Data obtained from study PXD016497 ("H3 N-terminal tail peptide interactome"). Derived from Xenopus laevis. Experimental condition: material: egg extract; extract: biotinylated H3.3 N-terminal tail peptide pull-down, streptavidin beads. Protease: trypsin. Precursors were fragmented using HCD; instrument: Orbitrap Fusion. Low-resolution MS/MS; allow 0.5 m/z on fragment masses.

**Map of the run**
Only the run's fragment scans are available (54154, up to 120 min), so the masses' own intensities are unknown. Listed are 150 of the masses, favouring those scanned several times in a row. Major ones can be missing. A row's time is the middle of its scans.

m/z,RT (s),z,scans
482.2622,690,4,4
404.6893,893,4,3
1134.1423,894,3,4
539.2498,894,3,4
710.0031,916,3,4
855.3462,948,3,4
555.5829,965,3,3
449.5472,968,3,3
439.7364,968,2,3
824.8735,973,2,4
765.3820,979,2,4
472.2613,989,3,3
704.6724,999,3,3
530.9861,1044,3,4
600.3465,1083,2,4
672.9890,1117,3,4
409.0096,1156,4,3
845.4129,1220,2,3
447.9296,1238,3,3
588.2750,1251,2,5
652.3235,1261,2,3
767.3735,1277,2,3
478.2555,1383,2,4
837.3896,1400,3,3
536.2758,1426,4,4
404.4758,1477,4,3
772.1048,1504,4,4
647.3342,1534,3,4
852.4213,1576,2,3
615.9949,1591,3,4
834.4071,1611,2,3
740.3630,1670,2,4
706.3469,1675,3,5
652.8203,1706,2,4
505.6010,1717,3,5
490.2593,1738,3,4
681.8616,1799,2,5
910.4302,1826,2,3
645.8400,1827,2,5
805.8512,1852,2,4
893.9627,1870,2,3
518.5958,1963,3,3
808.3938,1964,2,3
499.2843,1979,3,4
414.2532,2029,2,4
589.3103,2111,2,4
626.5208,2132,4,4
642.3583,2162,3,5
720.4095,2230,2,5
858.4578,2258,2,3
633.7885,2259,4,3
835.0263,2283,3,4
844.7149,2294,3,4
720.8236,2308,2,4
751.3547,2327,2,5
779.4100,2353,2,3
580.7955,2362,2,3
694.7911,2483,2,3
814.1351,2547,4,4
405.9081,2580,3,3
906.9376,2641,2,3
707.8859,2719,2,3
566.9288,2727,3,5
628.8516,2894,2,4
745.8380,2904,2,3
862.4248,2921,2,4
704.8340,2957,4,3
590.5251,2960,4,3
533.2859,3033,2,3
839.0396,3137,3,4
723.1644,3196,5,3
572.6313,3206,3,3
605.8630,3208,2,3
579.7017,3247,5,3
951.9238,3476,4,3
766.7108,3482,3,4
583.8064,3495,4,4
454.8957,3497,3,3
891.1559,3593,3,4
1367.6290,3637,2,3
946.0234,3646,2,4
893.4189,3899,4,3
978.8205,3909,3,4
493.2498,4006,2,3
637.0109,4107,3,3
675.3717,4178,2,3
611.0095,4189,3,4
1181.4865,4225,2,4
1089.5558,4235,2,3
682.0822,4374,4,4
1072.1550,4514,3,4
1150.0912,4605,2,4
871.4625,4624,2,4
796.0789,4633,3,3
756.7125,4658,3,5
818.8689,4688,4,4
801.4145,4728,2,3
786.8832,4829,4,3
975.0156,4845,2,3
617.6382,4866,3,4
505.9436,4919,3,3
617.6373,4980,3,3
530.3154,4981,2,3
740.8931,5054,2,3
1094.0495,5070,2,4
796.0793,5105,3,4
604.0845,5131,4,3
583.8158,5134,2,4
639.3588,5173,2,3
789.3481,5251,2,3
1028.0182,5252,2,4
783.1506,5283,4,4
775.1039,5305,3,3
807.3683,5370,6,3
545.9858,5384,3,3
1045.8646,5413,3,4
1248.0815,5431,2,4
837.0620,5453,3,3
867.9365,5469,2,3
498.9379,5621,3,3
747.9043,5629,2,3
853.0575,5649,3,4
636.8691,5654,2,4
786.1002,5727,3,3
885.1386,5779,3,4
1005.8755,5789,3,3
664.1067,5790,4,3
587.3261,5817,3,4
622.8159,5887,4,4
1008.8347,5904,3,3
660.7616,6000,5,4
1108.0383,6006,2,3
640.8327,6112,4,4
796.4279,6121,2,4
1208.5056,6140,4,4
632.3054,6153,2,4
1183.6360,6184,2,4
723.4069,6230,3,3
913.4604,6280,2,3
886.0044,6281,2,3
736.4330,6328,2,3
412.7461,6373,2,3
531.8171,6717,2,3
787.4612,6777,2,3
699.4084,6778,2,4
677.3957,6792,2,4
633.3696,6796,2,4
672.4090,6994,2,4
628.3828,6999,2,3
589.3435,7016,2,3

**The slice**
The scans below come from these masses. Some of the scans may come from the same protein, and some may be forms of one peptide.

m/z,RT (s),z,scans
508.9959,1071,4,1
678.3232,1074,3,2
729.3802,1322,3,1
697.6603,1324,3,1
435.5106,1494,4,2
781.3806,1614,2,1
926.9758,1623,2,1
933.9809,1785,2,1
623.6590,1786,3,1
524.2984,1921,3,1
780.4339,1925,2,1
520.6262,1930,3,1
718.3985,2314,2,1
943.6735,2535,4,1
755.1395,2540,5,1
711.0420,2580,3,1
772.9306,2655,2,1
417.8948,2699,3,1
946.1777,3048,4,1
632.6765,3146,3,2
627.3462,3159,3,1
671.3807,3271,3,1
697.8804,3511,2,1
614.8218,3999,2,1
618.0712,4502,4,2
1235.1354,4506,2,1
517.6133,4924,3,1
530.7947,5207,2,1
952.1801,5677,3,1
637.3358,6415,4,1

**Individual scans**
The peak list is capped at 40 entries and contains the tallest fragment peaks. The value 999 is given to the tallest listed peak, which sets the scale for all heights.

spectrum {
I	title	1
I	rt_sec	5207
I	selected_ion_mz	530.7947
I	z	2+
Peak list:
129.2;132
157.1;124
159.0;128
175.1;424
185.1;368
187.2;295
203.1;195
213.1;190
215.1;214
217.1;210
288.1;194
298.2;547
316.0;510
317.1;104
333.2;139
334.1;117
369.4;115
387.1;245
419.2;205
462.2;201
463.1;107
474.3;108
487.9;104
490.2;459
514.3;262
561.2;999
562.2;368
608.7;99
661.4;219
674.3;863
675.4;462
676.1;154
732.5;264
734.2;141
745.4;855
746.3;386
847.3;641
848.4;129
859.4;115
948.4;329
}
Best candidate: DSLALAAMLR
Estimated confidence: firm
Protein: Ubinuclein-2 (ubn2.L, A0A974D4G4)
Fragment ions: 157.1 = y1-H2O | 175.1 = y1 | 203.1 = b2 | 288.1 = a3 or y2 | 298.2 = b3-H2O | 316.0 = b3 | 387.1 = b4 | 419.2 = y3 | 490.2 = y4 | 561.2 = y5 | 562.2 = y5 iso1 | 674.3 = y6 | 675.4 = y6 iso1 | 745.4 = y7 | 746.3 = y7 iso1

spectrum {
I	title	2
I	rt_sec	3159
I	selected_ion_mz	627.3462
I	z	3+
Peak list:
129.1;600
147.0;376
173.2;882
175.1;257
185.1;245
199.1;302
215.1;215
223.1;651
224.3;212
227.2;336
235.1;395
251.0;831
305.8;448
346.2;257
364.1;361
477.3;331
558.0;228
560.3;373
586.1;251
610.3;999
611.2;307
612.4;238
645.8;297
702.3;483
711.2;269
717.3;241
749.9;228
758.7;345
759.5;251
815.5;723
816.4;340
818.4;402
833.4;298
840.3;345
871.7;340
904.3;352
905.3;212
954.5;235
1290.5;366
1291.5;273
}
Best candidate: HLLLLGSELANARDETK
Estimated confidence: firm
Protein: Moesin isoform X1 (msn.S, A0A1L8F270)
Fragment ions: 129.1 = y1-H2O | 147.0 = y1 | 223.1 = a2 | 251.0 = b2 | 346.2 = b3-H2O | 364.1 = b3 | 477.3 = b4 | 645.8 = y12++ | 702.3 = y13++ | 717.3 = b7-NH3 | 749.9 = y14-H2O++ | 758.7 = y14++ | 815.5 = y15++ | 833.4 = y7 | 871.7 = y16++ | 904.3 = y8 | 905.3 = y8 iso1 | 1290.5 = y12 | 1291.5 = y12 iso1

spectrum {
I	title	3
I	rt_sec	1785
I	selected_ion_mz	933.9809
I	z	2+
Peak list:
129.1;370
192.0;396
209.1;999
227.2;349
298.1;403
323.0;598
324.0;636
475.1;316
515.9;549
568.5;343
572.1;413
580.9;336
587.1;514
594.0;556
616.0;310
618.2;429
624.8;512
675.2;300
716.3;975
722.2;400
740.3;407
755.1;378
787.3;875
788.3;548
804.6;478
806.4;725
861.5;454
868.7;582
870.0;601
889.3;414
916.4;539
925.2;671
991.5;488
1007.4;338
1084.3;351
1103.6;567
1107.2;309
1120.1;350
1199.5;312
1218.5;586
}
Best candidate: AHNVQVDLEKTQDELK
Estimated confidence: firm
Protein: Moesin isoform X1 (msn.S, A0A1L8F270)
Fragment ions: 129.1 = y1-H2O | 209.1 = b2 | 323.0 = b3 | 861.5 = y7 | 925.2 = prec-H2O++ | 1103.6 = y9

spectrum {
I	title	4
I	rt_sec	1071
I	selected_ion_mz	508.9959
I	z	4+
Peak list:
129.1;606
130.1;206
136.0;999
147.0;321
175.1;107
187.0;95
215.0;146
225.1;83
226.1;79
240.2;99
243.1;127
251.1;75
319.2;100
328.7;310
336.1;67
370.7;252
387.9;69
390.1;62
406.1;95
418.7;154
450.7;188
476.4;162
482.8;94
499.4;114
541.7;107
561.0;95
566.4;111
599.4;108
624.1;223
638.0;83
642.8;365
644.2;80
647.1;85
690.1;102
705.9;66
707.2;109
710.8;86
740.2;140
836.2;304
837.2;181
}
Best candidate: YGDYNKEAQKPGYLSGDK
Estimated confidence: firm
Protein: a variant or close relative of Moesin isoform X1 (msn.S, A0A1L8F270)
Fragment ions: 129.1 = y1-H2O | 136.0 = immonium Y | 147.0 = y1 | 319.2 = y3 | 336.1 = b3 | 406.1 = y4 | 418.7 = y8++ | 482.8 = y9++ | 599.4 = b10++ | 638.0 = y12-H2O++ | 647.1 = y12++ | 710.8 = y13++ | 836.2 = y8 | 837.2 = y8 iso1

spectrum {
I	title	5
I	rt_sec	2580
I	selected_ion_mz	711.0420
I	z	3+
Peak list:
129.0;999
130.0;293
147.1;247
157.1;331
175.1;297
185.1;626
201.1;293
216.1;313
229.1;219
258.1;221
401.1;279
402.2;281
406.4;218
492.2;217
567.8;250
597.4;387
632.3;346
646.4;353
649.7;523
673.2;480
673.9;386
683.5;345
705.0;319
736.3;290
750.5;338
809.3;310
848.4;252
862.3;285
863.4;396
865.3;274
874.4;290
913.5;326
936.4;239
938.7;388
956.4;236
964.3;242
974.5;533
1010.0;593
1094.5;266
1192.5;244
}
Best candidate: LAAEEAKEALLKQSQDQMK
Estimated confidence: firm
Protein: Moesin isoform X1 (msn.S, A0A1L8F270)
Fragment ions: 129.0 = y1-H2O | 147.1 = y1 | 157.1 = a2 | 185.1 = b2 | 406.4 = y3 | 649.7 = y17+++ | 705.0 = prec-H2O+++ | 736.3 = y6 | 809.3 = y14++ | 863.4 = b16++ | 865.3 = y15-H2O++ or y15-NH3++ | 874.4 = y15++ | 913.5 = b9 | 938.7 = y16++ | 1010.0 = y18++

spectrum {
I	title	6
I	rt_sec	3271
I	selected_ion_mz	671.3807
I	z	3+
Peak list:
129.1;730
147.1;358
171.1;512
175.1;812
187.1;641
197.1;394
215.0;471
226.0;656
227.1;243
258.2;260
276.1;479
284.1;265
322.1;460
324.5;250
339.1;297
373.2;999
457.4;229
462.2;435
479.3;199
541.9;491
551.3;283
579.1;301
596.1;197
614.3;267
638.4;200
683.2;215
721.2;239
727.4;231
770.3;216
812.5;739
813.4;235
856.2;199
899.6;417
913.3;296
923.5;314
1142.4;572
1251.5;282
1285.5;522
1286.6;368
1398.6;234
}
Best candidate: LTSSPQISSTSPVIKIPEK
Estimated confidence: firm
Protein: Ubinuclein-2 (ubn2.L, A0A974D4G4)
Fragment ions: 129.1 = y1-H2O | 147.1 = y1 | 187.1 = a2 | 197.1 = b2-H2O | 215.0 = b2 | 258.2 = y2-H2O | 276.1 = y2 | 284.1 = b3-H2O | 373.2 = y3 | 462.2 = y8++ | 541.9 = y15+++ | 614.3 = b6 or y5 | 727.4 = b7 or y6 | 812.5 = y15++ | 856.2 = y16++ | 899.6 = y17++ | 923.5 = y8 | 1285.5 = b13 or y12 | 1398.6 = b14 or y13

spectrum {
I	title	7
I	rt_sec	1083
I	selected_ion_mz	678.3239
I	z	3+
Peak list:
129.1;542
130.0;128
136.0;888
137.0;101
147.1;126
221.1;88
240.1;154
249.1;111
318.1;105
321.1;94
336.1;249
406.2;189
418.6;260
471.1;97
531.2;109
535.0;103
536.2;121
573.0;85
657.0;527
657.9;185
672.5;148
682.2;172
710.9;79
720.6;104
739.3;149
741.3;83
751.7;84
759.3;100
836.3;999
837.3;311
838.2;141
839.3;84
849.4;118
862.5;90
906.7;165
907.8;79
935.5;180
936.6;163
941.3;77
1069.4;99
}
The same neutral mass as scan 4, at another charge and at about the same time. Shared peaks include scan 4's b3, y1, y4, y8, y8++ and y13++.
Best candidate: YGDYNKEAQKPGYLSGDK
Estimated confidence: firm
Protein: a variant or close relative of Moesin isoform X1 (msn.S, A0A1L8F270)
Fragment ions: 129.1 = y1-H2O | 136.0 = immonium Y | 147.1 = y1 | 221.1 = b2 | 318.1 = b3-H2O | 336.1 = b3 | 406.2 = y4 | 418.6 = y8++ | 471.1 = b8++ or a4 | 535.0 = b9++ | 672.5 = prec-H2O+++ | 682.2 = y6 | 710.9 = y13++ | 739.3 = y7 | 741.3 = b6 | 836.3 = y8 | 837.3 = y8 iso1 | 906.7 = y16++ | 941.3 = b8 | 1069.4 = b9

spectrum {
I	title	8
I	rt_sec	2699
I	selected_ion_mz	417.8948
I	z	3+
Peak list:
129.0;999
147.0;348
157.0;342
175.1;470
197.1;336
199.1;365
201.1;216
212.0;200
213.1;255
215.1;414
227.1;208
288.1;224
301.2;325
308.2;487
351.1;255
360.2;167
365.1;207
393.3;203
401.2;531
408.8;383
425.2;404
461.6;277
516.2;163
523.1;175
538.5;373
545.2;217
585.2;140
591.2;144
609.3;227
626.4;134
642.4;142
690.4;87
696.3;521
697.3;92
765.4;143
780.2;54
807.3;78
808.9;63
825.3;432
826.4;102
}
Best candidate: ELSPESALHIR
Estimated confidence: firm
Protein: Tuberin (tsc2.L, A0A8J1LV85)
Fragment ions: 157.0 = y1-H2O | 175.1 = y1 | 213.1 = y3++ | 215.1 = a2 | 288.1 = y2 | 308.2 = y8+++ | 425.2 = y3 | 461.6 = y8++ | 609.3 = y5 | 696.3 = y6 | 697.3 = y6 iso1 | 807.3 = y7-H2O | 825.3 = y7 | 826.4 = y7 iso1

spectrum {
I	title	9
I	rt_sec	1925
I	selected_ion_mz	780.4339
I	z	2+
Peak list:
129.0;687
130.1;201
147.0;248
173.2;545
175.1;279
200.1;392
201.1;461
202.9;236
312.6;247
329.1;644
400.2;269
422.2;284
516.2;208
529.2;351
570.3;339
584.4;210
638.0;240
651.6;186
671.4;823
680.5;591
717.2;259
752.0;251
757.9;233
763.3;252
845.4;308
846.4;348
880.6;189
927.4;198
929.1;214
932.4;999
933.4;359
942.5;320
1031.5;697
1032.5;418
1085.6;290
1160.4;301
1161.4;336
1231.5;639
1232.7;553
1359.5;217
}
Best candidate: SLQAEVSSSTPVKVK
Estimated confidence: firm
Protein: Ubinuclein-2 (ubn2.L, A0A974D4G4)
Fragment ions: 129.0 = y1-H2O | 147.0 = y1 | 173.2 = a2 | 201.1 = b2 | 329.1 = b3 | 400.2 = b4 | 516.2 = y10++ | 529.2 = b5 | 570.3 = y5 | 671.4 = y6 | 680.5 = y13++ | 845.4 = y8 | 932.4 = y9 | 933.4 = y9 iso1 | 1031.5 = y10 | 1032.5 = y10 iso1 | 1160.4 = y11 | 1231.5 = y12 | 1232.7 = y12 iso1 | 1359.5 = y13

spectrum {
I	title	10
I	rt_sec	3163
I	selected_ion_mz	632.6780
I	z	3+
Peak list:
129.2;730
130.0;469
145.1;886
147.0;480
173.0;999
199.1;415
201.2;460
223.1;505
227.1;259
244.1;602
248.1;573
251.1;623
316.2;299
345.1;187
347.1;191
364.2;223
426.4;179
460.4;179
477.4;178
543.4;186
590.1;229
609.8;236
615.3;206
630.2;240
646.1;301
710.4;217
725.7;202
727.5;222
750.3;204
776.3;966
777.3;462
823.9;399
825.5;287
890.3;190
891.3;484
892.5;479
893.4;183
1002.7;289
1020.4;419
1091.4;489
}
Best candidate: HLLLLSSELANARDDTK
Estimated confidence: firm
Protein: a variant or close relative of Moesin isoform X1 (msn.S, A0A1L8F270)
Fragment ions: 129.2 = y1-H2O | 147.0 = y1 | 223.1 = a2 | 248.1 = y2 | 251.1 = b2 | 345.1 = y3-H2O | 364.2 = b3 | 477.4 = b4 | 590.1 = b5 | 710.4 = y13++ or b13++ | 823.9 = y15++ | 890.3 = y8

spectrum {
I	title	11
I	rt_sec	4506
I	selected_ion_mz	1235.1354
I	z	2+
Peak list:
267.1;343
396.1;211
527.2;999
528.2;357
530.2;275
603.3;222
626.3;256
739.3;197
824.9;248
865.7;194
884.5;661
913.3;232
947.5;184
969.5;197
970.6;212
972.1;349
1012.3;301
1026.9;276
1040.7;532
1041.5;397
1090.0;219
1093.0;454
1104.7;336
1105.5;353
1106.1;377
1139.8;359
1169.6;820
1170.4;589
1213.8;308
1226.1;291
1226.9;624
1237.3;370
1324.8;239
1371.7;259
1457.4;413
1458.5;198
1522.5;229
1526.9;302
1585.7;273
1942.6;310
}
Best candidate: ITADELKLKTEEETELVHEEL
Estimated confidence: firm
Protein: peptidylprolyl isomerase (fkbp10.L, Q9I8P8)
Fragment ions: 527.2 = y4 | 528.2 = y4 iso1 | 530.2 = b5 | 626.3 = y5 | 739.3 = y6 | 865.7 = b15++ | 884.5 = b8 | 969.5 = y8 | 970.6 = y16++ | 972.1 = b17++ | 1012.3 = b9 | 1040.7 = b18++ | 1093.0 = y18++ | 1169.6 = b20++ or y20-H2O++ | 1226.1 = prec-H2O++ | 1226.9 = prec-NH3++ | 1371.7 = b12 | 1457.4 = y12 | 1458.5 = y12 iso1 | 1585.7 = y13

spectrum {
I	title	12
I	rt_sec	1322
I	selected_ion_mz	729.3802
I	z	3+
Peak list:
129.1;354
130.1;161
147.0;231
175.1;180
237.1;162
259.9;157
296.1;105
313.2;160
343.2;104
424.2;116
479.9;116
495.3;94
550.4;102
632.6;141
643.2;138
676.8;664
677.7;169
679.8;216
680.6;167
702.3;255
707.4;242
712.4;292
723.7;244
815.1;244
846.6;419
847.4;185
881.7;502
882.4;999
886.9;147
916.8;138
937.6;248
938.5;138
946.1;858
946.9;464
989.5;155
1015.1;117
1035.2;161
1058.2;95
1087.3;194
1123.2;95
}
Best candidate: ASHQAMLQQRPPPQALEQR
Estimated confidence: good
Protein: Ubinuclein-2 (ubn2.L, A0A974D4G4)
Fragment ions: 175.1 = y1 | 296.1 = b3 | 424.2 = b4 | 495.3 = b5 | 676.8 = y17+++ | 723.7 = prec-H2O+++ | 846.6 = y14++ | 882.4 = y15++ | 946.1 = y16++ | 1058.2 = y18++

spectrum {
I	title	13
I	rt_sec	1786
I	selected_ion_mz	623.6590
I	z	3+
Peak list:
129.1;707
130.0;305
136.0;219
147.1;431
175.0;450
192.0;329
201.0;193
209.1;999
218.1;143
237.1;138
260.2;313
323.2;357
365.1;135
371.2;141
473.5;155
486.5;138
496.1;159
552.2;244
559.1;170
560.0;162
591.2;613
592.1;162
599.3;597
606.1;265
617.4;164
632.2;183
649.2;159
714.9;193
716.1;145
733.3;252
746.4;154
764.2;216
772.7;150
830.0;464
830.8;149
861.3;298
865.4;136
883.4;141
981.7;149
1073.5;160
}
Best candidate: AHNVQVDLEKTQDELK via the M+2 peak
Estimated confidence: firm
Protein: Moesin isoform X1 (msn.S, A0A1L8F270)
Fragment ions: 129.1 = y1-H2O | 147.1 = y1 | 209.1 = b2 | 260.2 = y2 | 323.2 = b3 | 371.2 = y3-H2O | 496.1 = y8++ | 552.2 = y9++ | 599.3 = y15+++ | 632.2 = y5 or b6-NH3 | 649.2 = b6 | 733.3 = y6 | 746.4 = b7-H2O | 764.2 = b7 | 772.7 = y13++ | 830.0 = y14++ | 861.3 = y7 or b15++

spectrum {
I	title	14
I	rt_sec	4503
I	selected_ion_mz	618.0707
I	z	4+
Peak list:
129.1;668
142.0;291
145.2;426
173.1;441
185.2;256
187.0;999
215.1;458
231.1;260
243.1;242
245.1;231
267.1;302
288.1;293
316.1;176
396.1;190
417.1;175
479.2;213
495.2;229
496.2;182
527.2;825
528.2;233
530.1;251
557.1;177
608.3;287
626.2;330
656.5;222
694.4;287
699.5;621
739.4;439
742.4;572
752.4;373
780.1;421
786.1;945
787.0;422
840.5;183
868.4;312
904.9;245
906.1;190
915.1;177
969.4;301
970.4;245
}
The same neutral mass as scan 11, at another charge and at about the same time. Recurring here: that scan's b5, y4, y5, y6 and y8.
Best candidate: ITADELKLKTEEETELVHEEL
Estimated confidence: firm
Protein: peptidylprolyl isomerase (fkbp10.L, Q9I8P8)
Fragment ions: 187.0 = a2 | 215.1 = b2 | 243.1 = y2-H2O | 527.2 = y4 | 528.2 = y4 iso1 | 530.1 = b5 | 608.3 = y5-H2O | 626.2 = y5 | 739.4 = y6 | 752.4 = y19+++ | 786.1 = y20+++ | 868.4 = y7 | 904.9 = y15-H2O++ | 969.4 = y8

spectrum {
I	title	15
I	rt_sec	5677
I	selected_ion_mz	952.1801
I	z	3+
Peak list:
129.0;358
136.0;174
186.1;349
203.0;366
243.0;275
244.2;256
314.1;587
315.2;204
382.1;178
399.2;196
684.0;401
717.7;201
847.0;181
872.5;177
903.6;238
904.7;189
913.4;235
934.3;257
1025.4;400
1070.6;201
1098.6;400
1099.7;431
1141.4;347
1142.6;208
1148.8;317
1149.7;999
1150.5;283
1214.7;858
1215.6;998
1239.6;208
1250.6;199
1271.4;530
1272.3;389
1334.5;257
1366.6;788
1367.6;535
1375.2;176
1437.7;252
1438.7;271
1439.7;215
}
Best candidate: AGGQIMTFDQLALAAPKGQNTVLLSGPR
Estimated confidence: good
Protein: Large ribosomal subunit protein uL15/eL18 domain-containing protein (XELAEV_18037699mg, A0A974HAN7)
Fragment ions: 129.0 = b2 | 186.1 = b3 | 314.1 = b4 | 399.2 = y4-NH3 or a5 | 684.0 = y20+++ or y13++ | 847.0 = y17++ | 903.6 = y18++ | 1025.4 = y20++ | 1098.6 = y21++ | 1141.4 = y11 | 1148.8 = y22++ | 1214.7 = y23++ | 1271.4 = y24++ | 1366.6 = y13 | 1367.6 = y13 iso1 | 1437.7 = y14 | 1438.7 = y14 iso1

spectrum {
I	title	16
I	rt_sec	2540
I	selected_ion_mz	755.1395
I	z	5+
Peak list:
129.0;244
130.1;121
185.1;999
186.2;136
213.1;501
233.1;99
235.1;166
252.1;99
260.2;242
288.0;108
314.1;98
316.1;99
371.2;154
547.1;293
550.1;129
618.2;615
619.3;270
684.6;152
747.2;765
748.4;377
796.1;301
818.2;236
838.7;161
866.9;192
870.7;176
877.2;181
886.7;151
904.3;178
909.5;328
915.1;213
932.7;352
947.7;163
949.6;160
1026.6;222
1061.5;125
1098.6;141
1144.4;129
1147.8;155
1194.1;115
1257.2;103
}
Best candidate: LVMTTPHVSEPVHGENEHDDEQDENNAEASAELK
Estimated confidence: good
Protein: a variant or close relative of Moesin isoform X1 (msn.S, A0A1L8F270)
Fragment ions: 129.0 = y1-H2O | 185.1 = a2 | 213.1 = b2 | 260.2 = y2 | 316.1 = a3 | 371.2 = y3-H2O | 547.1 = y5 | 618.2 = y6 | 619.3 = y6 iso1 | 747.2 = y7 | 748.4 = y7 iso1 | 818.2 = y8 | 909.5 = b24+++ | 932.7 = y9 | 947.7 = b25+++ | 1144.4 = y20++

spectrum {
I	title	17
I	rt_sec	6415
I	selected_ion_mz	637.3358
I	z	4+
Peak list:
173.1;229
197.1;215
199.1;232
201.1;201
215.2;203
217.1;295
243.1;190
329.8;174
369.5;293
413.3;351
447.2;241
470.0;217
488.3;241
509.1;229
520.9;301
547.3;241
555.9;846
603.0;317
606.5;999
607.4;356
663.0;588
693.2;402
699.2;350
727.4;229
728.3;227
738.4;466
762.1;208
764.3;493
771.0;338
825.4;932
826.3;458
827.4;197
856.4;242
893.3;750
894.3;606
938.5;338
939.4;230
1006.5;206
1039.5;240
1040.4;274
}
Best candidate: NQEHLAAELSELTATISHLEIAR
Estimated confidence: firm
Protein: Moesin isoform X1 (msn.S, A0A1L8F270)
Fragment ions: 243.1 = b2 | 413.3 = y7++ | 447.2 = b8++ | 470.0 = y8++ | 488.3 = y4 | 509.1 = b4 | 547.3 = b10++ | 555.9 = y10++ | 606.5 = y11++ | 663.0 = y12++ | 693.2 = b6 | 727.4 = y13++ | 738.4 = y6 | 764.3 = b7 | 771.0 = y14++ | 825.4 = y7 | 826.3 = y7 iso1 | 893.3 = b8 | 938.5 = y8 | 939.4 = y8 iso1 | 1006.5 = b9 | 1039.5 = y9

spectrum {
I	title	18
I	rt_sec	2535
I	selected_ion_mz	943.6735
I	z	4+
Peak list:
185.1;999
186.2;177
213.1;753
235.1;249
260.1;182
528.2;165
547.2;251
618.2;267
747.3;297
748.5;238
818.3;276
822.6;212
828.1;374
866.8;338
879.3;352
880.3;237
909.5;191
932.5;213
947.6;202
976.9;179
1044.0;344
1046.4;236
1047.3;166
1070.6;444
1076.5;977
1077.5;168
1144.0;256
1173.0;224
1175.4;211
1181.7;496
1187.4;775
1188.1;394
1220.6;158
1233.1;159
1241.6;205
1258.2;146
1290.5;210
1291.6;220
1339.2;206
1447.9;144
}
Same neutral mass as scan 16, in a different charge state and at about the same time. The peaks in common include that scan's b25+++, y2, y5, y6, y7, y8, y9 and y20++.
Best candidate: LVMTTPHVSEPVHGENEHDDEQDENNAEASAELK
Estimated confidence: firm
Protein: a variant or close relative of Moesin isoform X1 (msn.S, A0A1L8F270)
Fragment ions: 185.1 = a2 | 213.1 = b2 | 260.1 = y2 | 528.2 = b5-H2O | 547.2 = y5 | 618.2 = y6 | 747.3 = y7 | 818.3 = y8 | 828.1 = b22+++ | 879.3 = b8 | 880.3 = b8 iso1 | 909.5 = b24+++ | 932.5 = y9 | 947.6 = b25+++ | 1044.0 = y28+++ | 1046.4 = y10 | 1047.3 = y10 iso1 | 1076.5 = y29+++ | 1144.0 = y20++ | 1175.4 = y11 | 1187.4 = y32+++ | 1241.6 = b22++ | 1290.5 = y12 | 1291.6 = b12 | 1339.2 = y24++

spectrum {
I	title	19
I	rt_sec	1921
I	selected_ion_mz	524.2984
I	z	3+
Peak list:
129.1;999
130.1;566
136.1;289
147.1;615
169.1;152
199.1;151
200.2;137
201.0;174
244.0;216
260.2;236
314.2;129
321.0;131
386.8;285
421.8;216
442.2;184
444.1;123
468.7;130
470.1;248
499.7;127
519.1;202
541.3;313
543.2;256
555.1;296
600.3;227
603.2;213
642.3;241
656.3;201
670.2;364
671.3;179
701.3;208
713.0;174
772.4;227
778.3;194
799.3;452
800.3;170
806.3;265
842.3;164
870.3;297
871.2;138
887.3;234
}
Best candidate: ERLAAEEAKEALLK
Estimated confidence: good
Protein: Moesin isoform X1 (msn.S, A0A1L8F270)
Fragment ions: 129.1 = y1-H2O | 147.1 = y1 | 260.2 = y2 | 386.8 = y7++ | 442.2 = a4 or y8-H2O++ | 444.1 = y4 | 470.1 = b4 | 499.7 = b9++ | 541.3 = b5 | 555.1 = b10-H2O++ or y5-H2O | 600.3 = b11++ | 642.3 = a6 | 656.3 = b12++ | 670.2 = b6 | 671.3 = b6 iso1 | 701.3 = y6 | 713.0 = b13++ | 772.4 = y7 | 799.3 = b7 | 800.3 = b7 iso1 | 870.3 = b8 | 871.2 = b8 iso1

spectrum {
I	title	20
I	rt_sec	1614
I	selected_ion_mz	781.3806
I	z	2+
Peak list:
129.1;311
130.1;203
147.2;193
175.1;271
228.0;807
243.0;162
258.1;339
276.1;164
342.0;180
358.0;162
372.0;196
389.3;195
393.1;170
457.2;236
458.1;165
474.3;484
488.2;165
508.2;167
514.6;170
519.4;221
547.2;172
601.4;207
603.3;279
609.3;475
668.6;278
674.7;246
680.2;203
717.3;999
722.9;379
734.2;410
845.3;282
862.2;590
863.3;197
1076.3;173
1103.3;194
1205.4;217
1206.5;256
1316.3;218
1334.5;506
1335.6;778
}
Best candidate: VQEETLQMEQQAK
Estimated confidence: firm
Protein: ATPase family AAA domain-containing protein 3-A (atad3-a, Q58E76) (or a close relative)
Fragment ions: 129.1 = y1-H2O | 147.2 = y1 | 228.0 = b2 | 457.2 = y4-NH3 | 474.3 = y4 | 488.2 = y8++ | 603.3 = y5 or y10++ | 722.9 = y12-H2O++ | 734.2 = y6 | 845.3 = y7-NH3 | 862.2 = y7 | 863.3 = y7 iso1 | 1076.3 = y9 | 1205.4 = y10 | 1334.5 = y11

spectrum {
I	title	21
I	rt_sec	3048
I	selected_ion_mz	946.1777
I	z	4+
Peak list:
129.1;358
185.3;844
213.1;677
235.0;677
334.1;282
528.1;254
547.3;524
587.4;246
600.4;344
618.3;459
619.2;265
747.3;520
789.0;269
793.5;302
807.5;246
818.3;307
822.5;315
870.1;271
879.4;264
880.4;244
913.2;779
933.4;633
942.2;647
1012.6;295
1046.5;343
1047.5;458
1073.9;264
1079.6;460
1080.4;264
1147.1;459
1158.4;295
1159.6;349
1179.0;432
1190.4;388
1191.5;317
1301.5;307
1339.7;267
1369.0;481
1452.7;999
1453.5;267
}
Best candidate: LVMTTPHVPEPVHAENDHDDEQDENNAEASAELK
Estimated confidence: good
Protein: Moesin isoform X1 (msn.S, A0A1L8F270)
Fragment ions: 129.1 = y1-H2O | 213.1 = b2 | 528.1 = b5-H2O | 547.3 = y5 | 618.3 = y6 | 747.3 = y7 | 789.0 = b21+++ | 818.3 = y8 | 879.4 = b8 | 1012.6 = b27+++ | 1046.5 = y10 | 1047.5 = y28+++ | 1079.6 = y29+++ | 1147.1 = y31+++ | 1158.4 = y11-NH3 | 1190.4 = y32+++ | 1301.5 = b12 | 1369.0 = b24++

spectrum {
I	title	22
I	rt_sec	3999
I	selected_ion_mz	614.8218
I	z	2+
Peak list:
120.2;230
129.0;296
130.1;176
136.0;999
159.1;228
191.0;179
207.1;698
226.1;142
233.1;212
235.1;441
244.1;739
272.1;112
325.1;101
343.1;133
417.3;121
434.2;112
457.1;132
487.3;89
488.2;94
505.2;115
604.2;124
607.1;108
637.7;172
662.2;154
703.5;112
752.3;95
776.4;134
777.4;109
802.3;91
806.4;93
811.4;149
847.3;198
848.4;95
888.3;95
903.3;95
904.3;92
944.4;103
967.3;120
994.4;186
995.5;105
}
Best candidate: YAFANFTAVPK
Estimated confidence: firm
Protein: Tuberin (tsc2.L, A0A8J1LV85)
Fragment ions: 120.2 = immonium F | 129.0 = y1-H2O | 207.1 = a2 | 226.1 = y2-H2O | 235.1 = b2 | 244.1 = y2 | 325.1 = y3-H2O | 343.1 = y3 | 662.2 = y6 | 776.4 = y7 | 847.3 = y8 | 848.4 = y8 iso1 | 967.3 = b9-H2O | 994.4 = y9 | 995.5 = y9 iso1

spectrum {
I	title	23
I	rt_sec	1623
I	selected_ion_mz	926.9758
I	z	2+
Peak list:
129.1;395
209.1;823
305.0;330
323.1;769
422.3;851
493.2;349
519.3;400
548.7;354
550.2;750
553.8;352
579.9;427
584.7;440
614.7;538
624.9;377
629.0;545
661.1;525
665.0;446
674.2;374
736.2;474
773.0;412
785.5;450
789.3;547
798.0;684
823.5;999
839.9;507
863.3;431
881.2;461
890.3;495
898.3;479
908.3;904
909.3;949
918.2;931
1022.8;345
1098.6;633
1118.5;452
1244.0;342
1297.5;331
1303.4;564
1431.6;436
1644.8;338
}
Best candidate: AHNVQADLEKTQEELK
Estimated confidence: good
Protein: a variant or close relative of Moesin isoform X1 (msn.S, A0A1L8F270)
Fragment ions: 129.1 = y1-H2O | 209.1 = b2 | 323.1 = b3 | 422.3 = b4 | 550.2 = b5 | 553.8 = b10++ | 736.2 = b7 | 918.2 = prec-H2O++ | 1303.4 = y11 | 1431.6 = y12 | 1644.8 = y14

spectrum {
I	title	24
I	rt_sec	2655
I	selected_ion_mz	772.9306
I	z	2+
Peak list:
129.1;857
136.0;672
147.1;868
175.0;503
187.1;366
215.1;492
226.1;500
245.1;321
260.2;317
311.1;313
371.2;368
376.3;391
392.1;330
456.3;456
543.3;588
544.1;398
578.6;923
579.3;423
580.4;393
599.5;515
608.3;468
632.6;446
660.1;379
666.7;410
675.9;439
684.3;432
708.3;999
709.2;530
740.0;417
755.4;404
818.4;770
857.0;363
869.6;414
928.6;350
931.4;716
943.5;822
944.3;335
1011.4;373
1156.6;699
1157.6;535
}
Compared with scan 6, the neutral mass is about 467.27 Da lighter. The peaks in common include scan 6's b2 and y1. Moved by the same mass: scan 6's y8 to 456.3 (y4 here).
Best candidate: LTSSPQISSTSPVIK
Estimated confidence: fair
Close rivals: LTSSPQISSTSPVLK (speculative)
I/L variants: identical fragment masses.
Protein: Ubinuclein-2 (ubn2.L, A0A974D4G4)
Fragment ions (best match): 129.1 = y1-H2O | 147.1 = y1 | 187.1 = a2 | 215.1 = b2 | 260.2 = y2 | 371.2 = b4-H2O | 456.3 = y4 | 543.3 = y5 | 818.4 = y8 | 931.4 = y9 | 1156.6 = y11 | 1157.6 = y11 iso1

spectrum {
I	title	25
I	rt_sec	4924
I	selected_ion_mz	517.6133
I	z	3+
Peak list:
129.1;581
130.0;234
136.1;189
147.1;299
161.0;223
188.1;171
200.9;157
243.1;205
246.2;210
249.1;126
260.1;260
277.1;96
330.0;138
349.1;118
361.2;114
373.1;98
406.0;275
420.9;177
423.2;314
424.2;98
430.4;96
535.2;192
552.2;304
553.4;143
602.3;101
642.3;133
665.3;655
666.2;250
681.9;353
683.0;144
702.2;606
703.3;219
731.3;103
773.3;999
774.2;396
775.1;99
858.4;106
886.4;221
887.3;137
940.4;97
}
Best candidate: GMLREDAILEYLK
Estimated confidence: firm
Protein: Moesin isoform X1 (msn.S, A0A1L8F270)
Fragment ions: 129.1 = y1-H2O | 136.1 = immonium Y | 147.1 = y1 | 161.0 = a2 | 243.1 = y2-NH3 | 260.1 = y2 | 423.2 = y3 | 424.2 = y3 iso1 | 535.2 = y4-NH3 | 552.2 = y4 | 665.3 = y5 | 666.2 = y5 iso1 | 681.9 = y11++ | 702.2 = b6 | 703.3 = b6 iso1 | 773.3 = b7 | 774.2 = b7 iso1 | 886.4 = b8 | 887.3 = b8 iso1

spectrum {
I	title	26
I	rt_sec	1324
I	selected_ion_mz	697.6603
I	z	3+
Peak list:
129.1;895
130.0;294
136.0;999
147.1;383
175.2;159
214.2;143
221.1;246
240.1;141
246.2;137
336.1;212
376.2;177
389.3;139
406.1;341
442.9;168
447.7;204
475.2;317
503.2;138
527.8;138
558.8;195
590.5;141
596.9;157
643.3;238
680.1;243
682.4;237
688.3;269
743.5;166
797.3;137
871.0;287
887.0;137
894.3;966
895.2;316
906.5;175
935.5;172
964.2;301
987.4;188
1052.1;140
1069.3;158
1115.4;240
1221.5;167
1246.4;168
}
Best candidate: YGDYNKEAQKPDYLSGDK
Estimated confidence: firm
Protein: Moesin isoform X1 (msn.S, A0A1L8F270)
Fragment ions: 129.1 = y1-H2O | 136.0 = immonium Y | 147.1 = y1 | 221.1 = b2 | 336.1 = b3 | 389.3 = y4-NH3 | 406.1 = y4 | 447.7 = y8++ | 590.5 = b10-H2O++ | 682.4 = y6 | 797.3 = y7 | 887.0 = b15++ | 894.3 = y8 | 895.2 = y8 iso1 | 906.5 = b16-H2O++ | 964.2 = y17++ or b17-H2O++ | 1069.3 = b9 | 1221.5 = y11

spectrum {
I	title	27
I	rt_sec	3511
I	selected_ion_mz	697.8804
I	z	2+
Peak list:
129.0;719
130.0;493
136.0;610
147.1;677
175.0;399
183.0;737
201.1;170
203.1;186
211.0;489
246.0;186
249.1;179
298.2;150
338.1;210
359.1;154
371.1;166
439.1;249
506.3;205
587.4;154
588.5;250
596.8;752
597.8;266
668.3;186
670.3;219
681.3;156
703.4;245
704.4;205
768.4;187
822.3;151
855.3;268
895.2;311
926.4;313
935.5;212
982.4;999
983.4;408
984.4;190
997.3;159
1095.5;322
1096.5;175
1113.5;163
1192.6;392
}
Best candidate: TTPLSTSSNFLVK
Estimated confidence: firm
Protein: a variant or close relative of Ubinuclein-2 (ubn2.L, A0A974D4G4)
Fragment ions: 129.0 = y1-H2O | 147.1 = y1 | 175.0 = a2 | 203.1 = b2 | 246.0 = y2 | 359.1 = y3 | 439.1 = y8-H2O++ | 506.3 = y4 | 596.8 = y11++ | 670.3 = b7-H2O | 895.2 = y8 | 982.4 = y9 | 983.4 = y9 iso1 | 1095.5 = y10 | 1096.5 = y10 iso1 | 1192.6 = y11

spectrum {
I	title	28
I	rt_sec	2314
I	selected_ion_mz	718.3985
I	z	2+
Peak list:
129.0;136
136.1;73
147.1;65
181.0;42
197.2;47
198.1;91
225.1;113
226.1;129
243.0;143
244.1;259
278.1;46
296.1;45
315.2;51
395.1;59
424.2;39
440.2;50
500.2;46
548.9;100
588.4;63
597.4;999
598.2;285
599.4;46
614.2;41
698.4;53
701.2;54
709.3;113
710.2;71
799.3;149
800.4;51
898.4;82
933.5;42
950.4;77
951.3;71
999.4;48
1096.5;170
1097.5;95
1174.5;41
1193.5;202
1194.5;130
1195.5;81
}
Best candidate: QNPPTVTVVNAAPK
Estimated confidence: firm
Protein: Ubinuclein-2 (ubn2.L, A0A974D4G4)
Fragment ions: 129.0 = y1-H2O | 147.1 = y1 | 225.1 = b2-H2O | 226.1 = b2-NH3 or y2-H2O | 243.0 = b2 | 244.1 = y2 | 315.2 = y3 | 500.2 = y5 | 548.9 = y11++ | 588.4 = y12-H2O++ | 597.4 = y12++ | 698.4 = y7 | 709.3 = prec-H2O++ | 799.3 = y8 | 800.4 = y8 iso1 | 898.4 = y9 | 999.4 = y10 | 1096.5 = y11 | 1097.5 = y11 iso1 | 1174.5 = b12-H2O | 1193.5 = y12 | 1194.5 = y12 iso1

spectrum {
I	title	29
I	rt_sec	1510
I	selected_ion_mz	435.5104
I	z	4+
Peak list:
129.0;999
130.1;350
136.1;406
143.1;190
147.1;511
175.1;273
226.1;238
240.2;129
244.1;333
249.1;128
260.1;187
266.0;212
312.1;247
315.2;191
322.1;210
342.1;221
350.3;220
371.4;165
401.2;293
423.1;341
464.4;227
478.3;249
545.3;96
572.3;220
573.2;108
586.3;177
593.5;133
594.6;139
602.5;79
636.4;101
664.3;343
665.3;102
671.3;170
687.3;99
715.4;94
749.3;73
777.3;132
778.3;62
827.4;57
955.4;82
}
Best candidate: none found

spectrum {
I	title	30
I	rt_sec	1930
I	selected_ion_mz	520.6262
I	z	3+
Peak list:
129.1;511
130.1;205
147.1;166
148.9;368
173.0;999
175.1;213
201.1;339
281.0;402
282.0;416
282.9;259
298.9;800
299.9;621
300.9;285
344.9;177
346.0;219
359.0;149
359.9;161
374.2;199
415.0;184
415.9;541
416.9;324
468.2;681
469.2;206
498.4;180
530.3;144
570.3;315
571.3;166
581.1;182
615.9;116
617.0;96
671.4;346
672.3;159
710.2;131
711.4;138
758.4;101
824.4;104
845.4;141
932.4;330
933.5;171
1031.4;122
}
The same neutral mass as scan 9, at another charge and at about the same time. Recurring here: that scan's b2, y1, y5, y6, y8, y9 and y10.
Best candidate: SLQAEVSSSTPVKVK
Estimated confidence: firm
Protein: Ubinuclein-2 (ubn2.L, A0A974D4G4)
Fragment ions: 129.1 = y1-H2O | 147.1 = y1 | 173.0 = a2 | 201.1 = b2 | 374.2 = y3 | 570.3 = y5 | 581.1 = y11++ | 671.4 = y6 | 672.3 = y6 iso1 | 758.4 = y7 | 845.4 = y8 | 932.4 = y9 | 933.5 = y9 iso1 | 1031.4 = y10

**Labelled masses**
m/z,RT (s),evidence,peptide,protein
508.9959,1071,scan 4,YGDYNKEAQKPGYLSGDK,a variant or close relative of msn.S
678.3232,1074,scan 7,YGDYNKEAQKPGYLSGDK,a variant or close relative of msn.S
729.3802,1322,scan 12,ASHQAMLQQRPPPQALEQR,ubn2.L
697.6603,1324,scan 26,YGDYNKEAQKPDYLSGDK,msn.S
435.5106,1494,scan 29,unassigned,-
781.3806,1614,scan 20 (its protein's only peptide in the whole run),VQEETLQMEQQAK,atad3-a (or a close relative) (rests on one peptide)
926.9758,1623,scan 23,AHNVQADLEKTQEELK,a variant or close relative of msn.S
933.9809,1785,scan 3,AHNVQVDLEKTQDELK,msn.S
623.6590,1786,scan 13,AHNVQVDLEKTQDELK via the M+2 peak,msn.S
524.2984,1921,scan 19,ERLAAEEAKEALLK,msn.S
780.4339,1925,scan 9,SLQAEVSSSTPVKVK,ubn2.L
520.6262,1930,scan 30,SLQAEVSSSTPVKVK,ubn2.L
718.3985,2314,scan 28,QNPPTVTVVNAAPK,ubn2.L
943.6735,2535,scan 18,LVMTTPHVSEPVHGENEHDDEQDENNAEASAELK,a variant or close relative of msn.S
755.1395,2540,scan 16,LVMTTPHVSEPVHGENEHDDEQDENNAEASAELK,a variant or close relative of msn.S
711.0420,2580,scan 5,LAAEEAKEALLKQSQDQMK,msn.S
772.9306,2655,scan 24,LTSSPQISSTSPVIK (I or L uncertain),ubn2.L
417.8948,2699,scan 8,ELSPESALHIR,tsc2.L
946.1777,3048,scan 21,LVMTTPHVPEPVHAENDHDDEQDENNAEASAELK,msn.S
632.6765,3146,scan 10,HLLLLSSELANARDDTK,a variant or close relative of msn.S
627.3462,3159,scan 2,HLLLLGSELANARDETK,msn.S
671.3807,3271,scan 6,LTSSPQISSTSPVIKIPEK,ubn2.L
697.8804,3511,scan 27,TTPLSTSSNFLVK,a variant or close relative of ubn2.L
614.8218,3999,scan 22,YAFANFTAVPK,tsc2.L
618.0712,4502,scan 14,ITADELKLKTEEETELVHEEL,fkbp10.L
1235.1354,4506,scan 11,ITADELKLKTEEETELVHEEL,fkbp10.L
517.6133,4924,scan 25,GMLREDAILEYLK,msn.S
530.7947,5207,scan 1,DSLALAAMLR,ubn2.L
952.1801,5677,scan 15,AGGQIMTFDQLALAAPKGQNTVLLSGPR,Large ribosomal subunit protein uL15/eL18 domain-containing protein (A0A974HAN7)
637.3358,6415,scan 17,NQEHLAAELSELTATISHLEIAR,msn.S

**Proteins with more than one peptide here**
- Scans 1, 6, 9, 12, 24, 27, 28 and 30: 7 peptides of Ubinuclein-2 (ubn2.L, A0A974D4G4) or of its close relatives.
- Scans 2, 3, 4, 5, 7, 10, 13, 16, 17, 18, 19, 21, 23, 25 and 26: 12 peptides of Moesin isoform X1 (msn.S, A0A1L8F270) or of its close relatives.
- Scans 8 and 22: 2 peptides of Tuberin (tsc2.L, A0A8J1LV85). These scans cover residues 47-57 and 1030-1040 of its 1810 residues.